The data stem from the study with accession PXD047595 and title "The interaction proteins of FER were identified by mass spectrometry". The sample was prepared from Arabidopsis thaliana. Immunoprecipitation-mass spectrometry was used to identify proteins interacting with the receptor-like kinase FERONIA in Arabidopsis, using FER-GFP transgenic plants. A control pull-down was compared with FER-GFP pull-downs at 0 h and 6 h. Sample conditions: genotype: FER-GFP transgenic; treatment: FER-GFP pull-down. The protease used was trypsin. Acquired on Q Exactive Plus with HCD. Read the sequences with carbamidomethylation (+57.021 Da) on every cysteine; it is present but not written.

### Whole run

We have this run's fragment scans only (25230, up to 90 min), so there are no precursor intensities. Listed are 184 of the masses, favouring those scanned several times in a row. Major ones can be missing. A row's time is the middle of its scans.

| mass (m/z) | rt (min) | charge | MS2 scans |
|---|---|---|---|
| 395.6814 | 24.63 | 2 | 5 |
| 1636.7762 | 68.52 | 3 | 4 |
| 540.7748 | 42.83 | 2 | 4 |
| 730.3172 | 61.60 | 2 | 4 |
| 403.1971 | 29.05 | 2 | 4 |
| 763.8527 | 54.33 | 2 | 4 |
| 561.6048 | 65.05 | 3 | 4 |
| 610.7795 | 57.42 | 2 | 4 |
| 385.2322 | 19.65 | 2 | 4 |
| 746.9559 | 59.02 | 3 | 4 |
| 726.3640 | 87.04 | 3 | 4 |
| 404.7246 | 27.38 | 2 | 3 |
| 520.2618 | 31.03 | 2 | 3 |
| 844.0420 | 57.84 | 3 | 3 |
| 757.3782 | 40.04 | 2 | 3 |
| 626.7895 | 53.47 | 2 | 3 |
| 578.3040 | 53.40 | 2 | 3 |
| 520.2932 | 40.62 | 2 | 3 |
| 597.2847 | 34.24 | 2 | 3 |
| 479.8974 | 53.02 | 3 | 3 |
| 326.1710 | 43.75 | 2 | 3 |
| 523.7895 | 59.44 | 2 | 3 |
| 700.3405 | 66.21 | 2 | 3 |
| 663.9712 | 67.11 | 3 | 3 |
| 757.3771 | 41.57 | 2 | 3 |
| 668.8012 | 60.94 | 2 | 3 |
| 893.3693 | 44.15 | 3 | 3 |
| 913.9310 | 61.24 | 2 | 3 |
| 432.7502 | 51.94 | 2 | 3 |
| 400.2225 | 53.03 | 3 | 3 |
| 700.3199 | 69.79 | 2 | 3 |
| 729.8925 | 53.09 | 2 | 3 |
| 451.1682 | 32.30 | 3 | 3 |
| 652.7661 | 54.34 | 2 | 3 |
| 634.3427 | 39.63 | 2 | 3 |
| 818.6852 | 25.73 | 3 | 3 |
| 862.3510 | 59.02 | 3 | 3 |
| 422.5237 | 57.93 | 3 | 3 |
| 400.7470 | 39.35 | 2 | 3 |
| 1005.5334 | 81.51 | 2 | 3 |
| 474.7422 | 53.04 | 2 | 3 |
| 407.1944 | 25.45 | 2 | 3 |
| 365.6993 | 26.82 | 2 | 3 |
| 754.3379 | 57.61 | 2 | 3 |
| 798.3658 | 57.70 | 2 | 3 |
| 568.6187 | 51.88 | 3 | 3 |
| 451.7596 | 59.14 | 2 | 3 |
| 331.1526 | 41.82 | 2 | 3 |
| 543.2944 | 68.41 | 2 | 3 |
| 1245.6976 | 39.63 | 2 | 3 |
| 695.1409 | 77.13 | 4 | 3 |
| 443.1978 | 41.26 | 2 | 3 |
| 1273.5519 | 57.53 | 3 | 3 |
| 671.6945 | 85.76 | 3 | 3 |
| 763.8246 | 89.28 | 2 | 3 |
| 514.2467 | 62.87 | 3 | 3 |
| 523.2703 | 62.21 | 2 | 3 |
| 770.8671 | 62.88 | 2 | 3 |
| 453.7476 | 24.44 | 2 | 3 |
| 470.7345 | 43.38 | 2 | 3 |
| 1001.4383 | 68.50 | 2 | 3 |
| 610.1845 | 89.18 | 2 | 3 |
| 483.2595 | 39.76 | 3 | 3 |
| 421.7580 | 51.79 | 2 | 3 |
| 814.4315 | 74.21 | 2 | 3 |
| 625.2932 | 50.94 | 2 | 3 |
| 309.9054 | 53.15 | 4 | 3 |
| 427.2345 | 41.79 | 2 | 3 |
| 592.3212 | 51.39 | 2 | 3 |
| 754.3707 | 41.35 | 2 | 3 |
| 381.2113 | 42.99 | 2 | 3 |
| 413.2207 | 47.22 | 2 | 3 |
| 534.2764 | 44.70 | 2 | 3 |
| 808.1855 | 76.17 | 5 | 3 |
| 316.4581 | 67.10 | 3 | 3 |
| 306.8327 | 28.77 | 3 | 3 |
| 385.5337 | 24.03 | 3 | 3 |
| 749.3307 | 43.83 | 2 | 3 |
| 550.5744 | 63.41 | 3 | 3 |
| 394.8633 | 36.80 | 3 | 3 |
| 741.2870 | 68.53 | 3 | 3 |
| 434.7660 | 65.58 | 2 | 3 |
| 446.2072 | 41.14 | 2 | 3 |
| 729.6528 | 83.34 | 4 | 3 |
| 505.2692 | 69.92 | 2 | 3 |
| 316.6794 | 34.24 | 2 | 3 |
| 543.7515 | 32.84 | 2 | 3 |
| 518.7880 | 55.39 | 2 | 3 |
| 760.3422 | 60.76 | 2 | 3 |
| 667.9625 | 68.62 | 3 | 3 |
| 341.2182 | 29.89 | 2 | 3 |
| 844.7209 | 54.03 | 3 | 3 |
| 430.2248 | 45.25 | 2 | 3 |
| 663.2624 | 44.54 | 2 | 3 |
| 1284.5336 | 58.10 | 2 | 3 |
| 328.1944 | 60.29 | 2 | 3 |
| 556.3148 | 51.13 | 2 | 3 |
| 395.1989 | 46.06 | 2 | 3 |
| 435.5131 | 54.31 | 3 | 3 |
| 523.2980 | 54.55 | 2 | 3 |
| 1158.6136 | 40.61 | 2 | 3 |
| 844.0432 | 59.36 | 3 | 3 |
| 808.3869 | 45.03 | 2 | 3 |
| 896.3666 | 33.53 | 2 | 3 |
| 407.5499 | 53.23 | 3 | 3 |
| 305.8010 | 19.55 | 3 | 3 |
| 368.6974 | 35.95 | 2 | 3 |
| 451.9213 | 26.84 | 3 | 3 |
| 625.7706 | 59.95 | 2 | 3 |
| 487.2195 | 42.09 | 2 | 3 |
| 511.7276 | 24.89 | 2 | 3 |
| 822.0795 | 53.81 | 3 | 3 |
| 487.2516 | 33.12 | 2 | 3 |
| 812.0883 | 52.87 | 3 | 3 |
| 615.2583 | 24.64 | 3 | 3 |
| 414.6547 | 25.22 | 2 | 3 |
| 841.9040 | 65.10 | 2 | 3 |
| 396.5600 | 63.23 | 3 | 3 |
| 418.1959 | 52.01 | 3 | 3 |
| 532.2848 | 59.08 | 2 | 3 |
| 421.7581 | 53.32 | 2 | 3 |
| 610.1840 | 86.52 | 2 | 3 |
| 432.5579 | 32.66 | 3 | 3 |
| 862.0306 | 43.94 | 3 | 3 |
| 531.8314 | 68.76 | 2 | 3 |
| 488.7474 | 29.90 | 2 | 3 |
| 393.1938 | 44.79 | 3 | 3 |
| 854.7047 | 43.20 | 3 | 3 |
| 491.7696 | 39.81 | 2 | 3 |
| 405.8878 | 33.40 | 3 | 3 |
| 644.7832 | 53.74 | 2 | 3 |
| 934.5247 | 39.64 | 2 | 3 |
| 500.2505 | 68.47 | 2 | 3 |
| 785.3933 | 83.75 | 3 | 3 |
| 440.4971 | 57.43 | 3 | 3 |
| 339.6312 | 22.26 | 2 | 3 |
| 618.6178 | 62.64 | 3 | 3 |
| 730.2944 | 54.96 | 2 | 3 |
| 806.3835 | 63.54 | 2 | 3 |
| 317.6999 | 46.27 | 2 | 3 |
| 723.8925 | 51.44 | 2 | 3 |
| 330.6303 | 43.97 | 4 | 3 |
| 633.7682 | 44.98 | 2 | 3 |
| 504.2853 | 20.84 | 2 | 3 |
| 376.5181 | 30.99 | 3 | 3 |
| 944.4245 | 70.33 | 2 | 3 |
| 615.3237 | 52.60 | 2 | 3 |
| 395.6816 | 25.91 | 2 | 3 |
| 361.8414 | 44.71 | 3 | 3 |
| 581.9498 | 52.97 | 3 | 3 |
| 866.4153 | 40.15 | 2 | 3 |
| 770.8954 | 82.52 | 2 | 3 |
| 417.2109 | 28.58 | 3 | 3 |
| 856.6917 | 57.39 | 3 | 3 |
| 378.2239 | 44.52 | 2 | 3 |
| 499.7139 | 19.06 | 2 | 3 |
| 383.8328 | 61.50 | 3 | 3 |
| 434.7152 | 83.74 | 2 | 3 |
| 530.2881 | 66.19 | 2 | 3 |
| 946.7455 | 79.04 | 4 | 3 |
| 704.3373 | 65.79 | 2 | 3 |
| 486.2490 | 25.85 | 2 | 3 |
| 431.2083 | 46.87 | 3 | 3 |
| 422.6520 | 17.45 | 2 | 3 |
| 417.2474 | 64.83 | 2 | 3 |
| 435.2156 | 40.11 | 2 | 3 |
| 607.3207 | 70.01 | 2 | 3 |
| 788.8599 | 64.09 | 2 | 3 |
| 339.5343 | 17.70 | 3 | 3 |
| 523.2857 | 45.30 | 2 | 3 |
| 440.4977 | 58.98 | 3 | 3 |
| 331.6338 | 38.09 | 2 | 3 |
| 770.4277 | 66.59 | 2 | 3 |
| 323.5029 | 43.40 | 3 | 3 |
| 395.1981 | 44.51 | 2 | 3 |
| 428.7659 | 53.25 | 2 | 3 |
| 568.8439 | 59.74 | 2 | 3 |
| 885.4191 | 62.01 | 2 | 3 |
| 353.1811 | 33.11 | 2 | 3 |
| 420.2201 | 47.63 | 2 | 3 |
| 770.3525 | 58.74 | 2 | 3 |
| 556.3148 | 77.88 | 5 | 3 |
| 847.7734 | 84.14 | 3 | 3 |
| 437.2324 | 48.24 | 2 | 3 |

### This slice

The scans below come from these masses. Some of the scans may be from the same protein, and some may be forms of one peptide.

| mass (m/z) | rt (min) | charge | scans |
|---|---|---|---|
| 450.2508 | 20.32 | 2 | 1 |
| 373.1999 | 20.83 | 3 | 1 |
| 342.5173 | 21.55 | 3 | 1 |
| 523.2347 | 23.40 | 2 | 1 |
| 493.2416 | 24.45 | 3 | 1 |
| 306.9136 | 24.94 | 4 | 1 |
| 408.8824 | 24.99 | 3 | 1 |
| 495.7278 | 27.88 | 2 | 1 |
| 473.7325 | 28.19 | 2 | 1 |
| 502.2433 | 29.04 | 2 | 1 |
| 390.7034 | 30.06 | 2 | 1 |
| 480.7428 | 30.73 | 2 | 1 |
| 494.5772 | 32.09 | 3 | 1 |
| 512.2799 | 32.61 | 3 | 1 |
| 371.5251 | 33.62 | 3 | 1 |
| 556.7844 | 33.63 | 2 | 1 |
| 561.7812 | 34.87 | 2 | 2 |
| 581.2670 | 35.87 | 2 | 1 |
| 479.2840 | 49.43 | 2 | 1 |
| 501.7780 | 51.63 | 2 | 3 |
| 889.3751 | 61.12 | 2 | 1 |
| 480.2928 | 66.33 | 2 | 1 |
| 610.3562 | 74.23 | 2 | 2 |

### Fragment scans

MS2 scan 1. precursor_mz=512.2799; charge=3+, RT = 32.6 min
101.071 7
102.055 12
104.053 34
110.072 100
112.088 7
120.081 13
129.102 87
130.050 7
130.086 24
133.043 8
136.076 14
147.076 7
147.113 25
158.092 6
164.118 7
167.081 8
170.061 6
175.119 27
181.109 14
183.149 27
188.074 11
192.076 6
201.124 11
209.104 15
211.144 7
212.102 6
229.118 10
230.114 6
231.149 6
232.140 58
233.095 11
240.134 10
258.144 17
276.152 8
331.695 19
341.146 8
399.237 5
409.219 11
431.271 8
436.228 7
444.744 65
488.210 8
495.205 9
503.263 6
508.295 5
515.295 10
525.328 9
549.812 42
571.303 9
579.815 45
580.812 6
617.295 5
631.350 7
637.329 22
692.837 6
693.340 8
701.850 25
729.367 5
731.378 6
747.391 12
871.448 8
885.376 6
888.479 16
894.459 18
Possible sequences:
1. VEAHPIPEHPRPR [very high, 99%]
Source protein: Geranylgeranyl diphosphate reductase, chloroplastic (CHLP, Q9CA67)
Peak annotations: 102.06 = E immonium, 110.07 = H immonium, 112.09 = R-NH3 immonium, 158.09 = y1-NH3, 175.12 = y1, 201.12 = a2, 229.12 = b2, 331.70 = y5(2+), 436.23 = y7-NH3(2+), 444.74 = y7(2+), 508.30 = y4-NH3, 525.33 = y4, 549.81 = y9(2+), 871.45 = y7-NH3, 888.48 = y7

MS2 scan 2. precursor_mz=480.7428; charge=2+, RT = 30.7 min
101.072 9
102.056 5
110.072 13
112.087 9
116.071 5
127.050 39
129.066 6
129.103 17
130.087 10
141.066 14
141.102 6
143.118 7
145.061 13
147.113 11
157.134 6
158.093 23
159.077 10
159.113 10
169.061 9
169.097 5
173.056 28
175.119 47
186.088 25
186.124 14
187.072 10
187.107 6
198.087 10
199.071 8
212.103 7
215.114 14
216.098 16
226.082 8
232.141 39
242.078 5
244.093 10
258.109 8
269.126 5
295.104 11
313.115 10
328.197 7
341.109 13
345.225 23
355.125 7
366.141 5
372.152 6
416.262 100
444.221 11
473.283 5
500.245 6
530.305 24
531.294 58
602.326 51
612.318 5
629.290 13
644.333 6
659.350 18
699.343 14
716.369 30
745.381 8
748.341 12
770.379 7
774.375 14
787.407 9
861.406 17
Possible sequences:
1. VSDEGGGIAR [very high, 99%]
Source protein: [Pyruvate dehydrogenase (acetyl-transferring)] kinase, mitochondrial (PDK, Q9SBJ1)
Peak annotations: 102.06 = E immonium, 112.09 = R-NH3 immonium, 158.09 = y1-NH3, 159.11 = a2, 169.10 = b2-H2O, 175.12 = y1, 187.11 = b2, 226.08 = internal-EGG-H2O, 244.09 = internal-EGG, 416.26 = y4, 473.28 = y5, 530.31 = y6, 659.35 = y7, 774.38 = y8, 861.41 = y9

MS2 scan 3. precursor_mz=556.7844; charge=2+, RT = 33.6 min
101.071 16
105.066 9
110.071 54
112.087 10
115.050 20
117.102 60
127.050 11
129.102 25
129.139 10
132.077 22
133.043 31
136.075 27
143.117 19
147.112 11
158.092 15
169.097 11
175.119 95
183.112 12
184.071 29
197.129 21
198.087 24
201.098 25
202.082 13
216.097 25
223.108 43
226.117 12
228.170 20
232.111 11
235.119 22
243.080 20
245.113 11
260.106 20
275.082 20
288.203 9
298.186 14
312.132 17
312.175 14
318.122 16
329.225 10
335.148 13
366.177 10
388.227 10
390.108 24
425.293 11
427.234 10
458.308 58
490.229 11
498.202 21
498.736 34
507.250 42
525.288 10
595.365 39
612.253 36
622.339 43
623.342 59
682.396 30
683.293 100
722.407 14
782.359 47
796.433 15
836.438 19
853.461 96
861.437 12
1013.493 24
Possible sequences:
1. VCGNSHGLIR [very high, 99%]
Source protein: Small ribosomal subunit protein uS14z/uS14y/uS14x (RPS29A, Q680P8)
Peak annotations: 110.07 = H immonium, 112.09 = R-NH3 immonium, 133.04 = C(cam) immonium, 158.09 = y1-NH3, 175.12 = y1, 232.11 = a2, 260.11 = b2, 288.20 = y2, 298.19 = y5(2+), 427.23 = y8(2+), 458.31 = y4, 498.74 = y9-NH3(2+), 507.25 = y9(2+), 595.37 = y5, 682.40 = y6, 796.43 = y7, 836.44 = y8-NH3, 853.46 = y8, 1013.49 = y9

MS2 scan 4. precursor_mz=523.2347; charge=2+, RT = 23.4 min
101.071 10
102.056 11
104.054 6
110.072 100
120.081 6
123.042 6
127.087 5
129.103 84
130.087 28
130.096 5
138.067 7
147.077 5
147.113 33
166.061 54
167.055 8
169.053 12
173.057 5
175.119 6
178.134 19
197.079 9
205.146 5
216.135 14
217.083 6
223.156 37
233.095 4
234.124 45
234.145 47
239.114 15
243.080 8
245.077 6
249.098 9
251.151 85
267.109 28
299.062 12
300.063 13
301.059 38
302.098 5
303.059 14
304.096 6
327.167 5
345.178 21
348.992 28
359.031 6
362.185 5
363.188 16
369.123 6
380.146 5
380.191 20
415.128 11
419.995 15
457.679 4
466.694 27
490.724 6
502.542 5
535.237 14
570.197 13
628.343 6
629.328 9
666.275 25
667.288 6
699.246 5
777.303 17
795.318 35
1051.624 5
Possible sequences:
1. LHEMGDESK [very high, 99%]
Source protein: Phosphoinositide phosphatase SAC7 (SAC7, Q9C5G5)
Peak annotations: 102.06 = E immonium, 104.05 = M immonium, 110.07 = H immonium, 129.10 = y1-H2O, 130.09 = y1-NH3, 147.11 = y1, 173.06 = internal-GD, 216.14 = y2-H2O, 217.08 = internal-ES, 223.16 = a2, 234.15 = y2, 239.11 = internal-HE-CO, 245.08 = internal-DE, 249.10 = internal-HE-H2O, 251.15 = b2, 267.11 = internal-HE, 302.10 = internal-GDE, 304.10 = internal-MGD, 345.18 = y3-H2O, 362.19 = b3-H2O, 363.19 = y3, 380.19 = b3, 466.69 = y8(2+), 535.24 = y5, 666.28 = y6, 777.30 = y7-H2O, 795.32 = y7

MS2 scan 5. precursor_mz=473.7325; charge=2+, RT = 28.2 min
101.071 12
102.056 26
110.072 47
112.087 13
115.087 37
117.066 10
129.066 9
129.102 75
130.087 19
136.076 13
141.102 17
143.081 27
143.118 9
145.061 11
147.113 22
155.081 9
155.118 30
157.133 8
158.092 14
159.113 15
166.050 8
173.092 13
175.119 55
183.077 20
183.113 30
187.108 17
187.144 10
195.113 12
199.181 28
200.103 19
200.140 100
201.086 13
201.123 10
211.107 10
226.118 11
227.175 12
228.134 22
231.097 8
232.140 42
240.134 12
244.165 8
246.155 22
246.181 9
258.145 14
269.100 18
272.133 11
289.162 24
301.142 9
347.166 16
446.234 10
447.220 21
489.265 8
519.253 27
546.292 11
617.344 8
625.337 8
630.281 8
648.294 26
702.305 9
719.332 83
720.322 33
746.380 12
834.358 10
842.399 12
Possible sequences:
1. NLAETENR [very high, 99%]
Source protein: Keratin, type I cytoskeletal 17 (KRT17, Q04695, Homo sapiens) (or a close relative), a common contaminant
Peak annotations: 102.06 = E immonium, 112.09 = R-NH3 immonium, 158.09 = y1-NH3, 175.12 = y1, 200.14 = a2, 211.11 = b2-NH3, 228.13 = b2, 272.13 = y2-NH3, 289.16 = y2, 519.25 = y4, 630.28 = y5-H2O, 648.29 = y5, 702.31 = y6-NH3, 719.33 = y6

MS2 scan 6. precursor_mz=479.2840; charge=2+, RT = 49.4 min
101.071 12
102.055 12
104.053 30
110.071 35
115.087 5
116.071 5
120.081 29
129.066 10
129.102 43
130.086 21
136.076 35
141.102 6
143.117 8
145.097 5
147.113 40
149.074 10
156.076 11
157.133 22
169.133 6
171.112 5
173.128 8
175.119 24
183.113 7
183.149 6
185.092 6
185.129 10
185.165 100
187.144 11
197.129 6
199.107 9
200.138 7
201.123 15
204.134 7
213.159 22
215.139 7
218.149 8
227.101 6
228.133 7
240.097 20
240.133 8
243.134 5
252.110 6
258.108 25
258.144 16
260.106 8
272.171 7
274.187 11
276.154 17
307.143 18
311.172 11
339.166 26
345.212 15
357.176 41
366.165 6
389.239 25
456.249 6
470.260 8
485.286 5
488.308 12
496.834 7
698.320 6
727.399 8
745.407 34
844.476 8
Possible sequences:
1. LVEQVIEK [very high, 99%]
Source protein: Carbamoyl phosphate synthase arginine-specific large chain, chloroplastic (CARB, Q42601)
Peak annotations: 101.07 = Q immonium, 102.06 = E immonium, 129.10 = y1-H2O, 130.09 = y1-NH3, 147.11 = y1, 185.17 = a2, 213.16 = b2, 258.14 = y2-H2O, 276.15 = y2, 339.17 = internal-VEQ-H2O, 357.18 = internal-VEQ, 389.24 = y3, 470.26 = b4, 488.31 = y4, 727.40 = y6-H2O, 745.41 = y6, 844.48 = y7

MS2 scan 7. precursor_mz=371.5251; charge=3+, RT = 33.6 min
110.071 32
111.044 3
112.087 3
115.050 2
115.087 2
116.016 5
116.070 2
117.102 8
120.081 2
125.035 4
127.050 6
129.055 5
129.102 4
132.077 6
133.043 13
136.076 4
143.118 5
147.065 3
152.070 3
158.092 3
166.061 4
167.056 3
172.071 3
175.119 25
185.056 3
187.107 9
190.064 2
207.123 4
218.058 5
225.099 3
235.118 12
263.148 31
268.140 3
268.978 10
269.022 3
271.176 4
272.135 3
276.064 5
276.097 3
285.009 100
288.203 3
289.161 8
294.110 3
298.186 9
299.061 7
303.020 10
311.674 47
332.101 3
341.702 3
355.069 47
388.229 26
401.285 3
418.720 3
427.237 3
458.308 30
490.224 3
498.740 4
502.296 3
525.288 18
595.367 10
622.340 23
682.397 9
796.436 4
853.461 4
The same neutral mass as scan 3, in a different charge state and at about the same time. Recurring here: that scan's y2, y4, y5, y5(2+), y6, y7, y8 and y8(2+).
Possible sequences:
1. VCGNSHGLIR [very high, 99%]
Source protein: Small ribosomal subunit protein uS14z/uS14y/uS14x (RPS29A, Q680P8)
Peak annotations: 110.07 = H immonium, 112.09 = R-NH3 immonium, 133.04 = C(cam) immonium, 158.09 = y1-NH3, 175.12 = y1, 271.18 = y2-NH3, 288.20 = y2, 298.19 = y5(2+), 332.10 = internal-CGN, 341.70 = y6(2+), 401.29 = y3, 418.72 = y8-NH3(2+), 427.24 = y8(2+), 458.31 = y4, 498.74 = y9-NH3(2+), 595.37 = y5, 682.40 = y6, 796.44 = y7, 853.46 = y8

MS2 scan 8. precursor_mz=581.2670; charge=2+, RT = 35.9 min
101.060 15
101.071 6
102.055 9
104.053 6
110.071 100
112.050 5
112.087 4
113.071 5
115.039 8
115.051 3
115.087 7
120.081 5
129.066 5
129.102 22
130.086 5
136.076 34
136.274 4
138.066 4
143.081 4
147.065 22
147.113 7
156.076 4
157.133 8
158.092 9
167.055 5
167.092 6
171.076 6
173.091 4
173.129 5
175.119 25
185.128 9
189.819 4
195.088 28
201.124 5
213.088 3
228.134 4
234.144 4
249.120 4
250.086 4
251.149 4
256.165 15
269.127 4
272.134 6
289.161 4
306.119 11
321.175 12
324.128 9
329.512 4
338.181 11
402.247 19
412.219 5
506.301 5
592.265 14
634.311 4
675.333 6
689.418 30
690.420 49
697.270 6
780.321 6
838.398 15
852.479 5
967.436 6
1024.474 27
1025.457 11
Possible sequences:
1. HGEYGTDLNR [very high, 99%]
Source protein: Folylpolyglutamate synthase (FPGS2, F4J2K2)
Peak annotations: 102.06 = E immonium, 110.07 = H immonium, 112.09 = R-NH3 immonium, 136.08 = Y immonium, 158.09 = y1-NH3, 167.09 = a2, 175.12 = y1, 195.09 = b2, 228.13 = internal-LN, 272.13 = y2-NH3, 289.16 = y2, 306.12 = b3-H2O, 324.13 = b3, 338.18 = y6(2+), 402.25 = y3, 675.33 = y6, 838.40 = y7, 967.44 = y8, 1024.47 = y9

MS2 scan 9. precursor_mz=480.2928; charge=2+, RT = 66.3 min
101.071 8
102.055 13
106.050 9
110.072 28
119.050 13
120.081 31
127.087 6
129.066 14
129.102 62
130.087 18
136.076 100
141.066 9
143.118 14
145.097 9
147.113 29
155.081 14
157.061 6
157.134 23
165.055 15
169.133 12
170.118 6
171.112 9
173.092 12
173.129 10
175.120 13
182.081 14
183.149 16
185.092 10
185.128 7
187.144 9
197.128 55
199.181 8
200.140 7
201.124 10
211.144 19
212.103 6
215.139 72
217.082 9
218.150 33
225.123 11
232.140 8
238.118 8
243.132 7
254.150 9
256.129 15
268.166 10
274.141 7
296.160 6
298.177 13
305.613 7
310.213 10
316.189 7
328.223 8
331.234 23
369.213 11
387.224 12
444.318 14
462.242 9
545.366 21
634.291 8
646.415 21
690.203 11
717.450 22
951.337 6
Possible sequences:
1. ELATTLLAK [very high, 99%]
Source protein: Phosphoglycerate kinase 2, chloroplastic (At1g56190, P50318)
Peak annotations: 102.06 = a1, 129.10 = y1-H2O, 130.09 = y1-NH3, 147.11 = y1, 200.14 = y2-H2O, 201.12 = y2-NH3, 215.14 = a2, 218.15 = y2, 225.12 = b2-H2O, 243.13 = b2, 256.13 = internal-ATT-H2O, 274.14 = internal-ATT, 296.16 = b3-H2O, 298.18 = internal-TTL-H2O, 310.21 = internal-TLL-H2O, 316.19 = internal-TTL, 328.22 = internal-TLL, 331.23 = y3, 387.22 = internal-LATT, 444.32 = y4, 545.37 = y5, 646.42 = y6, 717.45 = y7

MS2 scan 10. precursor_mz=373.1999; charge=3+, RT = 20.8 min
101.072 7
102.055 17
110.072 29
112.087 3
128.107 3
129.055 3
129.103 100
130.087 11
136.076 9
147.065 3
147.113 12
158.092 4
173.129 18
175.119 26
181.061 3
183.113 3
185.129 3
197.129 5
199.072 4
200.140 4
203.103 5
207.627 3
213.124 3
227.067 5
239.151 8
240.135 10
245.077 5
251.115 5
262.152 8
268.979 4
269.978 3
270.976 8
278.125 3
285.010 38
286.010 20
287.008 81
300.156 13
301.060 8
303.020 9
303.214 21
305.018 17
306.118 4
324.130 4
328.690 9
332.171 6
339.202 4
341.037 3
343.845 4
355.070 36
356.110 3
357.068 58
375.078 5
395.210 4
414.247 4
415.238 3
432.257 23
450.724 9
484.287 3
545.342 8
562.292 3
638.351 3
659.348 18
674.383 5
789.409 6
Possible sequences:
1. AKEDEIEKR [very high, 98%]
Source protein: Expressed protein (At2g36410, Q9SJR4)
Peak annotations: 102.06 = E immonium, 112.09 = R-NH3 immonium, 158.09 = y1-NH3, 175.12 = y1, 183.11 = b2-NH3, 200.14 = b2, 207.63 = y3-H2O(2+), 278.13 = b5-H2O(2+), 303.21 = y2, 328.69 = y5-H2O(2+), 395.21 = y6(2+), 414.25 = y3-H2O, 432.26 = y3, 450.72 = y7-H2O(2+), 545.34 = y4, 674.38 = y5, 789.41 = y6

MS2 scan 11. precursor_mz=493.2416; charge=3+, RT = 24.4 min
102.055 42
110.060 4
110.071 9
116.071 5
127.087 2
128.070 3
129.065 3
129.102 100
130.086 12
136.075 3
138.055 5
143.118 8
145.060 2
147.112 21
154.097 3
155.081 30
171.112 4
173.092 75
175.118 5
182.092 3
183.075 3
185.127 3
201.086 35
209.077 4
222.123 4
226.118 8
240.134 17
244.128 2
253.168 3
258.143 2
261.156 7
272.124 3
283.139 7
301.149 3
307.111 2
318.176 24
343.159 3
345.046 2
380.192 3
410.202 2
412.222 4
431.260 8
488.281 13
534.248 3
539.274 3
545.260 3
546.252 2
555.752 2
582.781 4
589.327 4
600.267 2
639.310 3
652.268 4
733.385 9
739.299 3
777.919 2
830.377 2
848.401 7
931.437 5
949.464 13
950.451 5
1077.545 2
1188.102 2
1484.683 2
Possible sequences:
1. AEAEKTDGSTGIGNK [very high, 99%]
Source protein: Small ribosomal subunit protein RACK1y (RACK1B, Q9C4Z6)
Peak annotations: 102.06 = E immonium, 129.10 = y1-H2O, 130.09 = y1-NH3, 143.12 = internal-GI-CO, 145.06 = internal-GS, 147.11 = y1, 171.11 = internal-GI, 173.09 = a2, 183.08 = b2-H2O, 201.09 = b2, 240.13 = internal-EK-H2O, 244.13 = a3, 258.14 = internal-EK, 261.16 = y2, 272.12 = b3, 301.15 = y3-NH3, 318.18 = y3, 431.26 = y4, 488.28 = y5, 539.27 = y11(2+), 589.33 = y6, 639.31 = y13(2+), 733.39 = y8, 848.40 = y9, 931.44 = y10-H2O, 949.46 = y10, 1077.55 = y11

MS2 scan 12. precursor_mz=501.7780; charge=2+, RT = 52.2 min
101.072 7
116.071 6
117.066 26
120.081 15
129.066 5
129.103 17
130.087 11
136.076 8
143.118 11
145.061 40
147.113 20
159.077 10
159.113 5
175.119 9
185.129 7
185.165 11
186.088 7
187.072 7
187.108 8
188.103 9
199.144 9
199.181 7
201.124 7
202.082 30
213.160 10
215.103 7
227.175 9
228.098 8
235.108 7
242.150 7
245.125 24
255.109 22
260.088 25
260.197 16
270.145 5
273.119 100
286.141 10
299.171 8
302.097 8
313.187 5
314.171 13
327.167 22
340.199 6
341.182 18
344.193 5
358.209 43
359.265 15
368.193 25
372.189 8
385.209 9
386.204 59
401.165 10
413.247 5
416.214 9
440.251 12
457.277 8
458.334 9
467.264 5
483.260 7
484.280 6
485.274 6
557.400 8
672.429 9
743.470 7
Possible sequences:
1. SGDADVVVLK [very high, 99%]
Source protein: Aspartic proteinase A1 (APA1, O65390)
Peak annotations: 117.07 = a2, 129.10 = y1-H2O, 130.09 = y1-NH3, 145.06 = b2, 147.11 = y1, 260.09 = b3, 260.20 = y2, 286.14 = internal-ADV, 302.10 = internal-DAD, 314.17 = internal-DVV, 359.27 = y3, 385.21 = internal-ADVV, 401.17 = internal-DADV, 458.33 = y4, 557.40 = y5, 672.43 = y6, 743.47 = y7

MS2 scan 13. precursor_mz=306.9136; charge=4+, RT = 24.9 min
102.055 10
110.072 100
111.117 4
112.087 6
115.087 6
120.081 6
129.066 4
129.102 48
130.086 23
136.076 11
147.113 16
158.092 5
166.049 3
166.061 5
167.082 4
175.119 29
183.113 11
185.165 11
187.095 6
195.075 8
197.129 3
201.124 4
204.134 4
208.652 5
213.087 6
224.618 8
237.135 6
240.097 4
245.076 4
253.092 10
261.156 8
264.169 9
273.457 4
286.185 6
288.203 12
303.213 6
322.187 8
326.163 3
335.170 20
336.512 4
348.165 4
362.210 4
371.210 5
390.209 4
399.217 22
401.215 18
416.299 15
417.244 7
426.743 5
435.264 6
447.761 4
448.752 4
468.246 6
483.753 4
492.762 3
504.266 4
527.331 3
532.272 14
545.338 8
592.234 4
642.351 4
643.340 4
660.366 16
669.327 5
Possible sequences:
1. AQEVHDELRK [very high, 99%]
Source protein: Triosephosphate isomerase, cytosolic (CTIMC, P48491)
Peak annotations: 102.06 = E immonium, 110.07 = H immonium, 112.09 = R-NH3 immonium, 129.10 = y1-H2O, 130.09 = y1-NH3, 147.11 = y1, 208.65 = y3(2+), 237.14 = internal-VH, 245.08 = internal-DE, 253.09 = internal-HD, 264.17 = y4-H2O(2+), 286.19 = y2-NH3, 303.21 = y2, 390.21 = y6-H2O(2+), 399.22 = y6(2+), 416.30 = y3, 448.75 = y7(2+), 504.27 = y8-H2O(2+), 527.33 = y4-H2O, 545.34 = y4, 642.35 = y5-H2O, 643.34 = y5-NH3, 660.37 = y5

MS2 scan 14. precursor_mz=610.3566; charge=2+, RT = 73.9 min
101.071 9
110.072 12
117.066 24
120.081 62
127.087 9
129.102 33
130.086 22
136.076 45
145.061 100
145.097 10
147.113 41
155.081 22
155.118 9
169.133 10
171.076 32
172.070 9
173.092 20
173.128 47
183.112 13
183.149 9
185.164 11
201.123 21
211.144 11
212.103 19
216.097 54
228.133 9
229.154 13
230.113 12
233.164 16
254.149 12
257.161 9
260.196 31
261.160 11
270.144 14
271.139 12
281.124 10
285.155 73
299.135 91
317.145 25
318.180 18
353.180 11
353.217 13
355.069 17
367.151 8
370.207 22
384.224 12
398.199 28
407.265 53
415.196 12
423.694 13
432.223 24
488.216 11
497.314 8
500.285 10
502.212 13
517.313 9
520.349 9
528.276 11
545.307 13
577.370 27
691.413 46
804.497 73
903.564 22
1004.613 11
Possible sequences:
1. SGATVINGLFLK [very high, 99%]
Source protein: Geranylgeranyl diphosphate reductase, chloroplastic (CHLP, Q9CA67)
Peak annotations: 117.07 = a2, 120.08 = F immonium, 129.10 = y1-H2O, 130.09 = y1-NH3, 145.06 = b2, 145.10 = internal-AT-CO, 147.11 = y1, 155.08 = internal-AT-H2O, 172.07 = internal-NG, 173.09 = internal-AT, 173.13 = internal-TV-CO, 183.11 = internal-TV-H2O, 201.12 = internal-TV, 212.10 = internal-GAT-H2O, 216.10 = b3, 228.13 = internal-IN, 230.11 = internal-GAT, 233.16 = internal-LF-CO, 260.20 = y2, 261.16 = internal-LF, 285.16 = internal-ING, 299.14 = b4-H2O, 317.15 = b4, 318.18 = internal-GLF, 384.22 = internal-VING, 398.20 = b5-H2O, 407.27 = y3, 432.22 = internal-NGLF, 520.35 = y4, 577.37 = y5, 691.41 = y6, 804.50 = y7, 903.56 = y8, 1004.61 = y9

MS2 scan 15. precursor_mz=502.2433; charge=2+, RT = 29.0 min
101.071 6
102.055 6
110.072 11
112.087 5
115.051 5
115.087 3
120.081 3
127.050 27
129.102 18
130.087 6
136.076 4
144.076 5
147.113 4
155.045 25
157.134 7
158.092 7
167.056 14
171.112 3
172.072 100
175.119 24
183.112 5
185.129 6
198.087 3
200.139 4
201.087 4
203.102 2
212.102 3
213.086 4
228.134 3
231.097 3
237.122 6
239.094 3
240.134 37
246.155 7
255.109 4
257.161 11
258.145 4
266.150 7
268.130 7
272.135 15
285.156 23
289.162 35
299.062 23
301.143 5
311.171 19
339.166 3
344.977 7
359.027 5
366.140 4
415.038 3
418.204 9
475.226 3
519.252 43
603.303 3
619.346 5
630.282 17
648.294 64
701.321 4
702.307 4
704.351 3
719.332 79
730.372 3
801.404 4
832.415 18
Compared with scan 5, this peptide measures about 57.02 Da heavier. The peaks in common include that scan's y1, y2, y4, y5 and y6. Shifted by that mass: that scan's b2 to 285.16 (b3 here).
Possible sequences:
1. GNLAETENR [very high, 99%]
Source protein: Keratin, type I cytoskeletal 17 (KRT17, Q04695, Homo sapiens) (or a close relative), a common contaminant
Peak annotations: 102.06 = E immonium, 112.09 = R-NH3 immonium, 144.08 = a2, 155.05 = b2-NH3, 157.13 = internal-LA-CO, 158.09 = y1-NH3, 172.07 = b2, 175.12 = y1, 185.13 = internal-LA, 200.14 = internal-NL-CO, 201.09 = internal-AE, 203.10 = internal-ET-CO, 213.09 = internal-ET-H2O, 228.13 = internal-NL, 231.10 = internal-ET, 257.16 = a3, 268.13 = b3-NH3, 272.14 = y2-NH3, 285.16 = b3, 289.16 = y2, 339.17 = b4-NH3, 418.20 = y3, 519.25 = y4, 630.28 = y5-H2O, 648.29 = y5, 701.32 = y6-H2O, 702.31 = y6-NH3, 719.33 = y6, 832.42 = y7

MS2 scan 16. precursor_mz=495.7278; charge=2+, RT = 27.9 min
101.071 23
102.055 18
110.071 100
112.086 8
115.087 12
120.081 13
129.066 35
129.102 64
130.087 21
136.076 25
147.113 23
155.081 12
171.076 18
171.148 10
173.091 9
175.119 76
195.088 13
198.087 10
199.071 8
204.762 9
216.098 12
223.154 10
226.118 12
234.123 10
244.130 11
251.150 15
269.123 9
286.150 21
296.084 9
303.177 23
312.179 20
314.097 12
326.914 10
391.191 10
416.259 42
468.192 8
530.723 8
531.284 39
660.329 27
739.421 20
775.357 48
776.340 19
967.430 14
Possible sequences:
1. TNDEDLQR [very high, 99%]
Source protein: Glycine-rich RNA-binding protein 8 (RBG8, Q03251)
Peak annotations: 101.07 = Q immonium, 102.06 = E immonium, 112.09 = R-NH3 immonium, 175.12 = y1, 198.09 = b2-H2O, 199.07 = b2-NH3, 216.10 = b2, 286.15 = y2-NH3, 303.18 = y2, 314.10 = b3-NH3, 416.26 = y3, 531.28 = y4, 660.33 = y5, 775.36 = y6

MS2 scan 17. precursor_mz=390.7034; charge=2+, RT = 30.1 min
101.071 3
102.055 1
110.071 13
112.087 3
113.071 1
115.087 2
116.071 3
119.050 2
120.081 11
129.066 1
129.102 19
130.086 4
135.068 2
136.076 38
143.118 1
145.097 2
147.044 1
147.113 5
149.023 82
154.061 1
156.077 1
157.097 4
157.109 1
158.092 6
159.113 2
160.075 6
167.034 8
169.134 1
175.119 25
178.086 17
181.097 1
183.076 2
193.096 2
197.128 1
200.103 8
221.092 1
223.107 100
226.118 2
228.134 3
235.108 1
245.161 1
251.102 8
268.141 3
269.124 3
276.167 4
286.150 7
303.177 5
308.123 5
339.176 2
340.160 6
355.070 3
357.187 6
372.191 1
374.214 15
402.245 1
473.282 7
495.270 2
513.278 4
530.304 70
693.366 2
Possible sequences:
1. SYGVAQR [very high, 99%]
Source protein: Small ribosomal subunit protein RACK1y (RACK1B, Q9C4Z6) (or a close relative)
Peak annotations: 101.07 = Q immonium, 112.09 = R-NH3 immonium, 129.10 = internal-GV-CO, 136.08 = Y immonium, 157.10 = internal-GV, 157.11 = y1-H2O, 158.09 = y1-NH3, 175.12 = y1, 193.10 = internal-YG-CO, 200.10 = internal-AQ, 221.09 = internal-YG, 223.11 = a2, 228.13 = internal-GVA, 251.10 = b2, 286.15 = y2-NH3, 303.18 = y2, 308.12 = b3, 357.19 = y3-NH3, 374.21 = y3, 473.28 = y4, 513.28 = y5-NH3, 530.30 = y5, 693.37 = y6

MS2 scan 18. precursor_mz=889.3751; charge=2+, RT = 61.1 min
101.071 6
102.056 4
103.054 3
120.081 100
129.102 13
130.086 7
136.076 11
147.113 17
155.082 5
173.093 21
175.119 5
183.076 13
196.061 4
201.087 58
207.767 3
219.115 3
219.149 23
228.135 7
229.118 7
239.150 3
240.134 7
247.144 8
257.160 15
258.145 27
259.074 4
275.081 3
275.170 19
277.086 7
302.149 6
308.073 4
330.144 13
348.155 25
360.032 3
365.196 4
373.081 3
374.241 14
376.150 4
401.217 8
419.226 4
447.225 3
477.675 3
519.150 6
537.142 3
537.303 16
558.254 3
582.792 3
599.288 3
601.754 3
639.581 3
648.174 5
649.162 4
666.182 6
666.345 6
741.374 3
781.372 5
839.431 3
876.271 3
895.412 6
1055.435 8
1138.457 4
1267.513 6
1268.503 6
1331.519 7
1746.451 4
Possible sequences:
1. EAFVEM(+15.99)CNDEYVQK [very high, 99%]
Source protein: Geranylgeranyl diphosphate reductase, chloroplastic (CHLP, Q9CA67)
Peak annotations: 101.07 = Q immonium, 102.06 = a1, 120.08 = F immonium, 129.10 = y1-H2O, 130.09 = y1-NH3, 136.08 = Y immonium, 147.11 = y1, 173.09 = a2, 183.08 = b2-H2O, 201.09 = b2, 219.15 = internal-FV-CO, 228.14 = internal-VQ, 229.12 = internal-VE, 247.14 = internal-FV, 257.16 = y2-H2O, 258.15 = y2-NH3, 259.07 = internal-EM(+15.99)-H2O, 275.08 = internal-CN, 275.17 = y2, 277.09 = internal-EM(+15.99), 308.07 = internal-M(+15.99)C, 330.14 = b3-H2O, 348.16 = b3, 374.24 = y3, 419.23 = a4, 447.23 = b4, 519.15 = internal-CNDE, 537.14 = internal-M(+15.99)CND, 537.30 = y4, 558.25 = b5-H2O, 666.35 = y5, 781.37 = y6, 895.41 = y7, 1055.44 = y8, 1331.52 = y10

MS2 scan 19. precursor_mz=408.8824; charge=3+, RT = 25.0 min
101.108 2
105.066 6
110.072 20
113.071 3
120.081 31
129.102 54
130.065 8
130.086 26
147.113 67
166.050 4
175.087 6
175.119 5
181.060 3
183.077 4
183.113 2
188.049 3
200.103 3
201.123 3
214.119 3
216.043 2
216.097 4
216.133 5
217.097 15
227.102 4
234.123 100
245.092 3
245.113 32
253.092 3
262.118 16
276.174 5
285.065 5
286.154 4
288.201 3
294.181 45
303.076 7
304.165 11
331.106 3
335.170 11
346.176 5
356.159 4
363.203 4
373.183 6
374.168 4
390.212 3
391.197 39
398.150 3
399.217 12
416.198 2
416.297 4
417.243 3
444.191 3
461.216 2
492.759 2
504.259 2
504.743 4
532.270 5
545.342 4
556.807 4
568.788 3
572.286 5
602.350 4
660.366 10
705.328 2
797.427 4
Same neutral mass as scan 13, at another charge and at about the same time. Shared peaks include that scan's y1, y3, y4, y5 and y6(2+).
Possible sequences:
1. AQEVHDELRK [very high, 99%]
Source protein: Triosephosphate isomerase, cytosolic (CTIMC, P48491)
Peak annotations: 101.11 = K immonium, 110.07 = H immonium, 129.10 = y1-H2O, 130.09 = y1-NH3, 147.11 = y1, 183.08 = b2-NH3, 200.10 = b2, 390.21 = y6-H2O(2+), 399.22 = y6(2+), 416.30 = y3, 545.34 = y4, 568.79 = y9-NH3(2+), 660.37 = y5, 797.43 = y6

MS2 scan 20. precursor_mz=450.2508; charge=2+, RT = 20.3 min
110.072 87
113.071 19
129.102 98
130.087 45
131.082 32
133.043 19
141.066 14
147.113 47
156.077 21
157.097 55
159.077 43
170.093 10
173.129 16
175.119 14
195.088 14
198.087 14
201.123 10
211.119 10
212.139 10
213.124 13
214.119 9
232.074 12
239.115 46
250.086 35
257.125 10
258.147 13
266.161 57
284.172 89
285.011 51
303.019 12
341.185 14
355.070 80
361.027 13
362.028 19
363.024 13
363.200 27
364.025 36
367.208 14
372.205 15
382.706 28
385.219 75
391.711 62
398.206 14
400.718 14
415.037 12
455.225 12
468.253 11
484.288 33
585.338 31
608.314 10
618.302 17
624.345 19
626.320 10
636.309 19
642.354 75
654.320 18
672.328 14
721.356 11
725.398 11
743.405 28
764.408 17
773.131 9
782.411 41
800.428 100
Possible sequences:
1. VGTGTVTHK [very high, 99%]
Source protein: Geranylgeranyl diphosphate reductase, chloroplastic (CHLP, Q9CA67)
Peak annotations: 110.07 = H immonium, 129.10 = a2, 130.09 = y1-NH3, 131.08 = internal-GT-CO, 141.07 = internal-GT-H2O, 147.11 = y1, 157.10 = b2, 159.08 = internal-GT, 173.13 = internal-TV-CO, 201.12 = internal-TV, 211.12 = internal-TH-CO, 239.12 = internal-TH, 258.15 = b3, 266.16 = y2-H2O, 284.17 = y2, 363.20 = y7-H2O(2+), 367.21 = y3-H2O, 372.21 = y7(2+), 385.22 = y3, 391.71 = y8-H2O(2+), 398.21 = b5-H2O, 400.72 = y8(2+), 484.29 = y4, 585.34 = y5, 624.35 = y6-H2O, 642.35 = y6, 725.40 = y7-H2O, 743.41 = y7, 782.41 = y8-H2O, 800.43 = y8

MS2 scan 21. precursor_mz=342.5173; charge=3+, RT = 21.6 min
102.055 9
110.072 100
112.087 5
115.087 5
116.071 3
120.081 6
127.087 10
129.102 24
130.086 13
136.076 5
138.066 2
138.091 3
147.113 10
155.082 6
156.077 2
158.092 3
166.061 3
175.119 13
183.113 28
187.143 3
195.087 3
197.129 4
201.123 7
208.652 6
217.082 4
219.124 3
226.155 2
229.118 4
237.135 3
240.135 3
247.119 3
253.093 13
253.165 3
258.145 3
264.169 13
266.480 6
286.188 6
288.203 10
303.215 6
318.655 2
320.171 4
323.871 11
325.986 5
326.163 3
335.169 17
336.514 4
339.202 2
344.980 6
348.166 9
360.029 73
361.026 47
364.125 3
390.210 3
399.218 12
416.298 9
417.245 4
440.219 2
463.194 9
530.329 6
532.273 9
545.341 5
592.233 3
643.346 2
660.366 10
Against scan 13, the neutral mass is about 199.10 Da lighter. The peaks in common include scan 13's y1, y2, y3, y3(2+), y4, y5 and y6(2+).
Possible sequences:
1. EVHDELRK [very high, 99%]
Source protein: Triosephosphate isomerase, cytosolic (CTIMC, P48491)
Peak annotations: 102.06 = a1, 110.07 = H immonium, 112.09 = R-NH3 immonium, 129.10 = y1-H2O, 130.09 = y1-NH3, 147.11 = y1, 201.12 = a2, 208.65 = y3(2+), 229.12 = b2, 264.17 = y4-H2O(2+), 266.48 = y6(3+), 286.19 = y2-NH3, 303.22 = y2, 336.51 = parent-H2O(3+), 348.17 = b3-H2O, 390.21 = y6-H2O(2+), 399.22 = y6(2+), 416.30 = y3, 440.22 = b7(2+), 463.19 = b4-H2O, 545.34 = y4, 592.23 = b5-H2O, 643.35 = y5-NH3, 660.37 = y5

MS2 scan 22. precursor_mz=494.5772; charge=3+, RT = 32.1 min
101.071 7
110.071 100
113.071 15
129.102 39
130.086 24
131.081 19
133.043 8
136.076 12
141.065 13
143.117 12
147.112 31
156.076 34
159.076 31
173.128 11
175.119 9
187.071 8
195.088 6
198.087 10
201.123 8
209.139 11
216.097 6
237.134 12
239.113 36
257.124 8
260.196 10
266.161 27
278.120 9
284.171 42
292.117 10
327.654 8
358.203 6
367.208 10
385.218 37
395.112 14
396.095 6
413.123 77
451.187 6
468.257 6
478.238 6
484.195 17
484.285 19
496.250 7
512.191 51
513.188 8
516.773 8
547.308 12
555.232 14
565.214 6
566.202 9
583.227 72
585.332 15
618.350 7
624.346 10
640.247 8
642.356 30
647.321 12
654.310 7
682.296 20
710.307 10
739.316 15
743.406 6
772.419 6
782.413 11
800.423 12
Relative to scan 20, the neutral mass is about 582.22 Da heavier. Shared peaks include that scan's y1, y2, y3, y4, y5, y6, y7 and y8. Moved by the same mass: that scan's b2 to 739.32 (b7 here).
Possible sequences:
1. CDHVAVGTGTVTHK [very high, 99%]
Source protein: Geranylgeranyl diphosphate reductase, chloroplastic (CHLP, Q9CA67)
Peak annotations: 110.07 = H immonium, 129.10 = y1-H2O, 130.09 = y1-NH3, 131.08 = internal-GT-CO, 133.04 = a1, 141.07 = internal-GT-H2O, 147.11 = y1, 159.08 = internal-GT, 173.13 = internal-TV-CO, 198.09 = internal-GTG-H2O, 201.12 = internal-TV, 209.14 = internal-HV-CO, 216.10 = internal-GTG, 237.13 = internal-HV, 239.11 = internal-TH, 266.16 = y2-H2O, 284.17 = y2, 292.12 = b5(2+), 367.21 = y3-H2O, 385.22 = y3, 395.11 = b3-H2O, 413.12 = b3, 484.20 = a4, 484.29 = y4, 512.19 = b4, 555.23 = a5, 565.21 = b5-H2O, 583.23 = b5, 585.33 = y5, 624.35 = y6-H2O, 642.36 = y6, 682.30 = b6, 739.32 = b7, 743.41 = y7, 782.41 = y8-H2O, 800.42 = y8

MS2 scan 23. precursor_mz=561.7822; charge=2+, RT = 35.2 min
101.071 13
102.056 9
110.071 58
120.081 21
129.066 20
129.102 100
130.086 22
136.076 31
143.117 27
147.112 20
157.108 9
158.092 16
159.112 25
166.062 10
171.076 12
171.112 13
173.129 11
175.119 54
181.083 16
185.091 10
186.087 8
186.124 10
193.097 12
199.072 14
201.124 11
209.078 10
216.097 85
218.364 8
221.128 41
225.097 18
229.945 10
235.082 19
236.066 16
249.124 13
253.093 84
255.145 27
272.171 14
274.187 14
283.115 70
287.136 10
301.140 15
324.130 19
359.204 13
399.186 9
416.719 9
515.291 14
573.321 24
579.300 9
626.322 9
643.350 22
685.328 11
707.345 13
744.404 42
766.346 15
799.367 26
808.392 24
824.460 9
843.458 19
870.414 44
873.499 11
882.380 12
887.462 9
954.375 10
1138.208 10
Possible sequences:
1. TNVTQSM(+15.99)IGR [very high, 99%]
Source protein: Phosphoinositide phosphatase SAC7 (SAC7, Q9C5G5) (or a close relative)
Peak annotations: 101.07 = Q immonium, 157.11 = y1-H2O, 158.09 = y1-NH3, 175.12 = y1, 199.07 = b2-NH3, 216.10 = b2, 399.19 = b4-NH3, 515.29 = y5-CH4SO, 579.30 = y5, 643.35 = y6-CH4SO, 707.35 = y6, 808.39 = y7
Probable second peptide in the scan: DHANYYSPR, charge 2, m/z 561.75; its peaks: 253.09 = b2, 272.17 = y2, 324.13 = b3, 359.20 = y3, 685.33 = y5, 799.37 = y6, 870.41 = y7

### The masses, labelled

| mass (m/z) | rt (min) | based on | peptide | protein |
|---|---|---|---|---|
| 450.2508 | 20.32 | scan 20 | VGTGTVTHK | CHLP |
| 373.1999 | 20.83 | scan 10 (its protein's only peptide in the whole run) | AKEDEIEKR | Expressed protein (Q9SJR4) (rests on one peptide) |
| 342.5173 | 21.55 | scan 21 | EVHDELRK | CTIMC |
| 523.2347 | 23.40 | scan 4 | LHEMGDESK | SAC7 |
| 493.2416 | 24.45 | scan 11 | AEAEKTDGSTGIGNK | RACK1B |
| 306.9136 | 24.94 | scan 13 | AQEVHDELRK | CTIMC |
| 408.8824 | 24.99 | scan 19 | AQEVHDELRK | CTIMC |
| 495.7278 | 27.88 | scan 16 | TNDEDLQR | RBG8 |
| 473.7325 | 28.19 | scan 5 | NLAETENR | KRT17 of Homo sapiens (or a close relative), a contaminant |
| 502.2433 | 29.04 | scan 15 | GNLAETENR | KRT17 of Homo sapiens (or a close relative), a contaminant |
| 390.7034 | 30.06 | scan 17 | SYGVAQR | RACK1B (or a close relative) |
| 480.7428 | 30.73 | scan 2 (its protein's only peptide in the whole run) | VSDEGGGIAR | PDK (rests on one peptide) |
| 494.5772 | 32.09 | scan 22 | CDHVAVGTGTVTHK | CHLP |
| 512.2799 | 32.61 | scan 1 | VEAHPIPEHPRPR | CHLP |
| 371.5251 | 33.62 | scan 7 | VCGNSHGLIR | RPS29A |
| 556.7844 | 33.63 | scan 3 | VCGNSHGLIR | RPS29A |
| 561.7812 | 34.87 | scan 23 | TNVTQSM(+15.99)IGR | SAC7 (or a close relative) |
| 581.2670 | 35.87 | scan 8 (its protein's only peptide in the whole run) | HGEYGTDLNR | FPGS2 (rests on one peptide) |
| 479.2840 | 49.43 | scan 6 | LVEQVIEK | CARB |
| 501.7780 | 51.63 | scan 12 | SGDADVVVLK | APA1 |
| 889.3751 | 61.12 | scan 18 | EAFVEM(+15.99)CNDEYVQK | CHLP |
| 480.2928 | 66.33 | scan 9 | ELATTLLAK | At1g56190 |
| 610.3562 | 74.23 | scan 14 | SGATVINGLFLK | CHLP |

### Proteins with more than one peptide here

- Scans 1, 14, 18, 20 and 22: 5 peptides of Geranylgeranyl diphosphate reductase, chloroplastic (CHLP, Q9CA67). These scans cover residues 161-172, 271-284, 310-322 and 409-422 of its 467 residues.
- Scans 4 and 23: 2 peptides of Phosphoinositide phosphatase SAC7 (SAC7, Q9C5G5). These scans cover residues 154-162 and 403-412 of its 597 residues. 1 of the peptides could also come from a close relative.
- Scans 5 and 15: 2 peptides of Keratin, type I cytoskeletal 17 (KRT17, Q04695, Homo sapiens), a common contaminant. These scans cover residues 326-334 of its 432 residues.
- Scans 11 and 17: 2 peptides of Small ribosomal subunit protein RACK1y (RACK1B, Q9C4Z6). These scans cover residues 51-57 and 277-291 of its 326 residues. 1 of the peptides could also come from a close relative.
- Scans 13, 19 and 21: 2 peptides of Triosephosphate isomerase, cytosolic (CTIMC, P48491). These scans cover residues 182-191 of its 254 residues.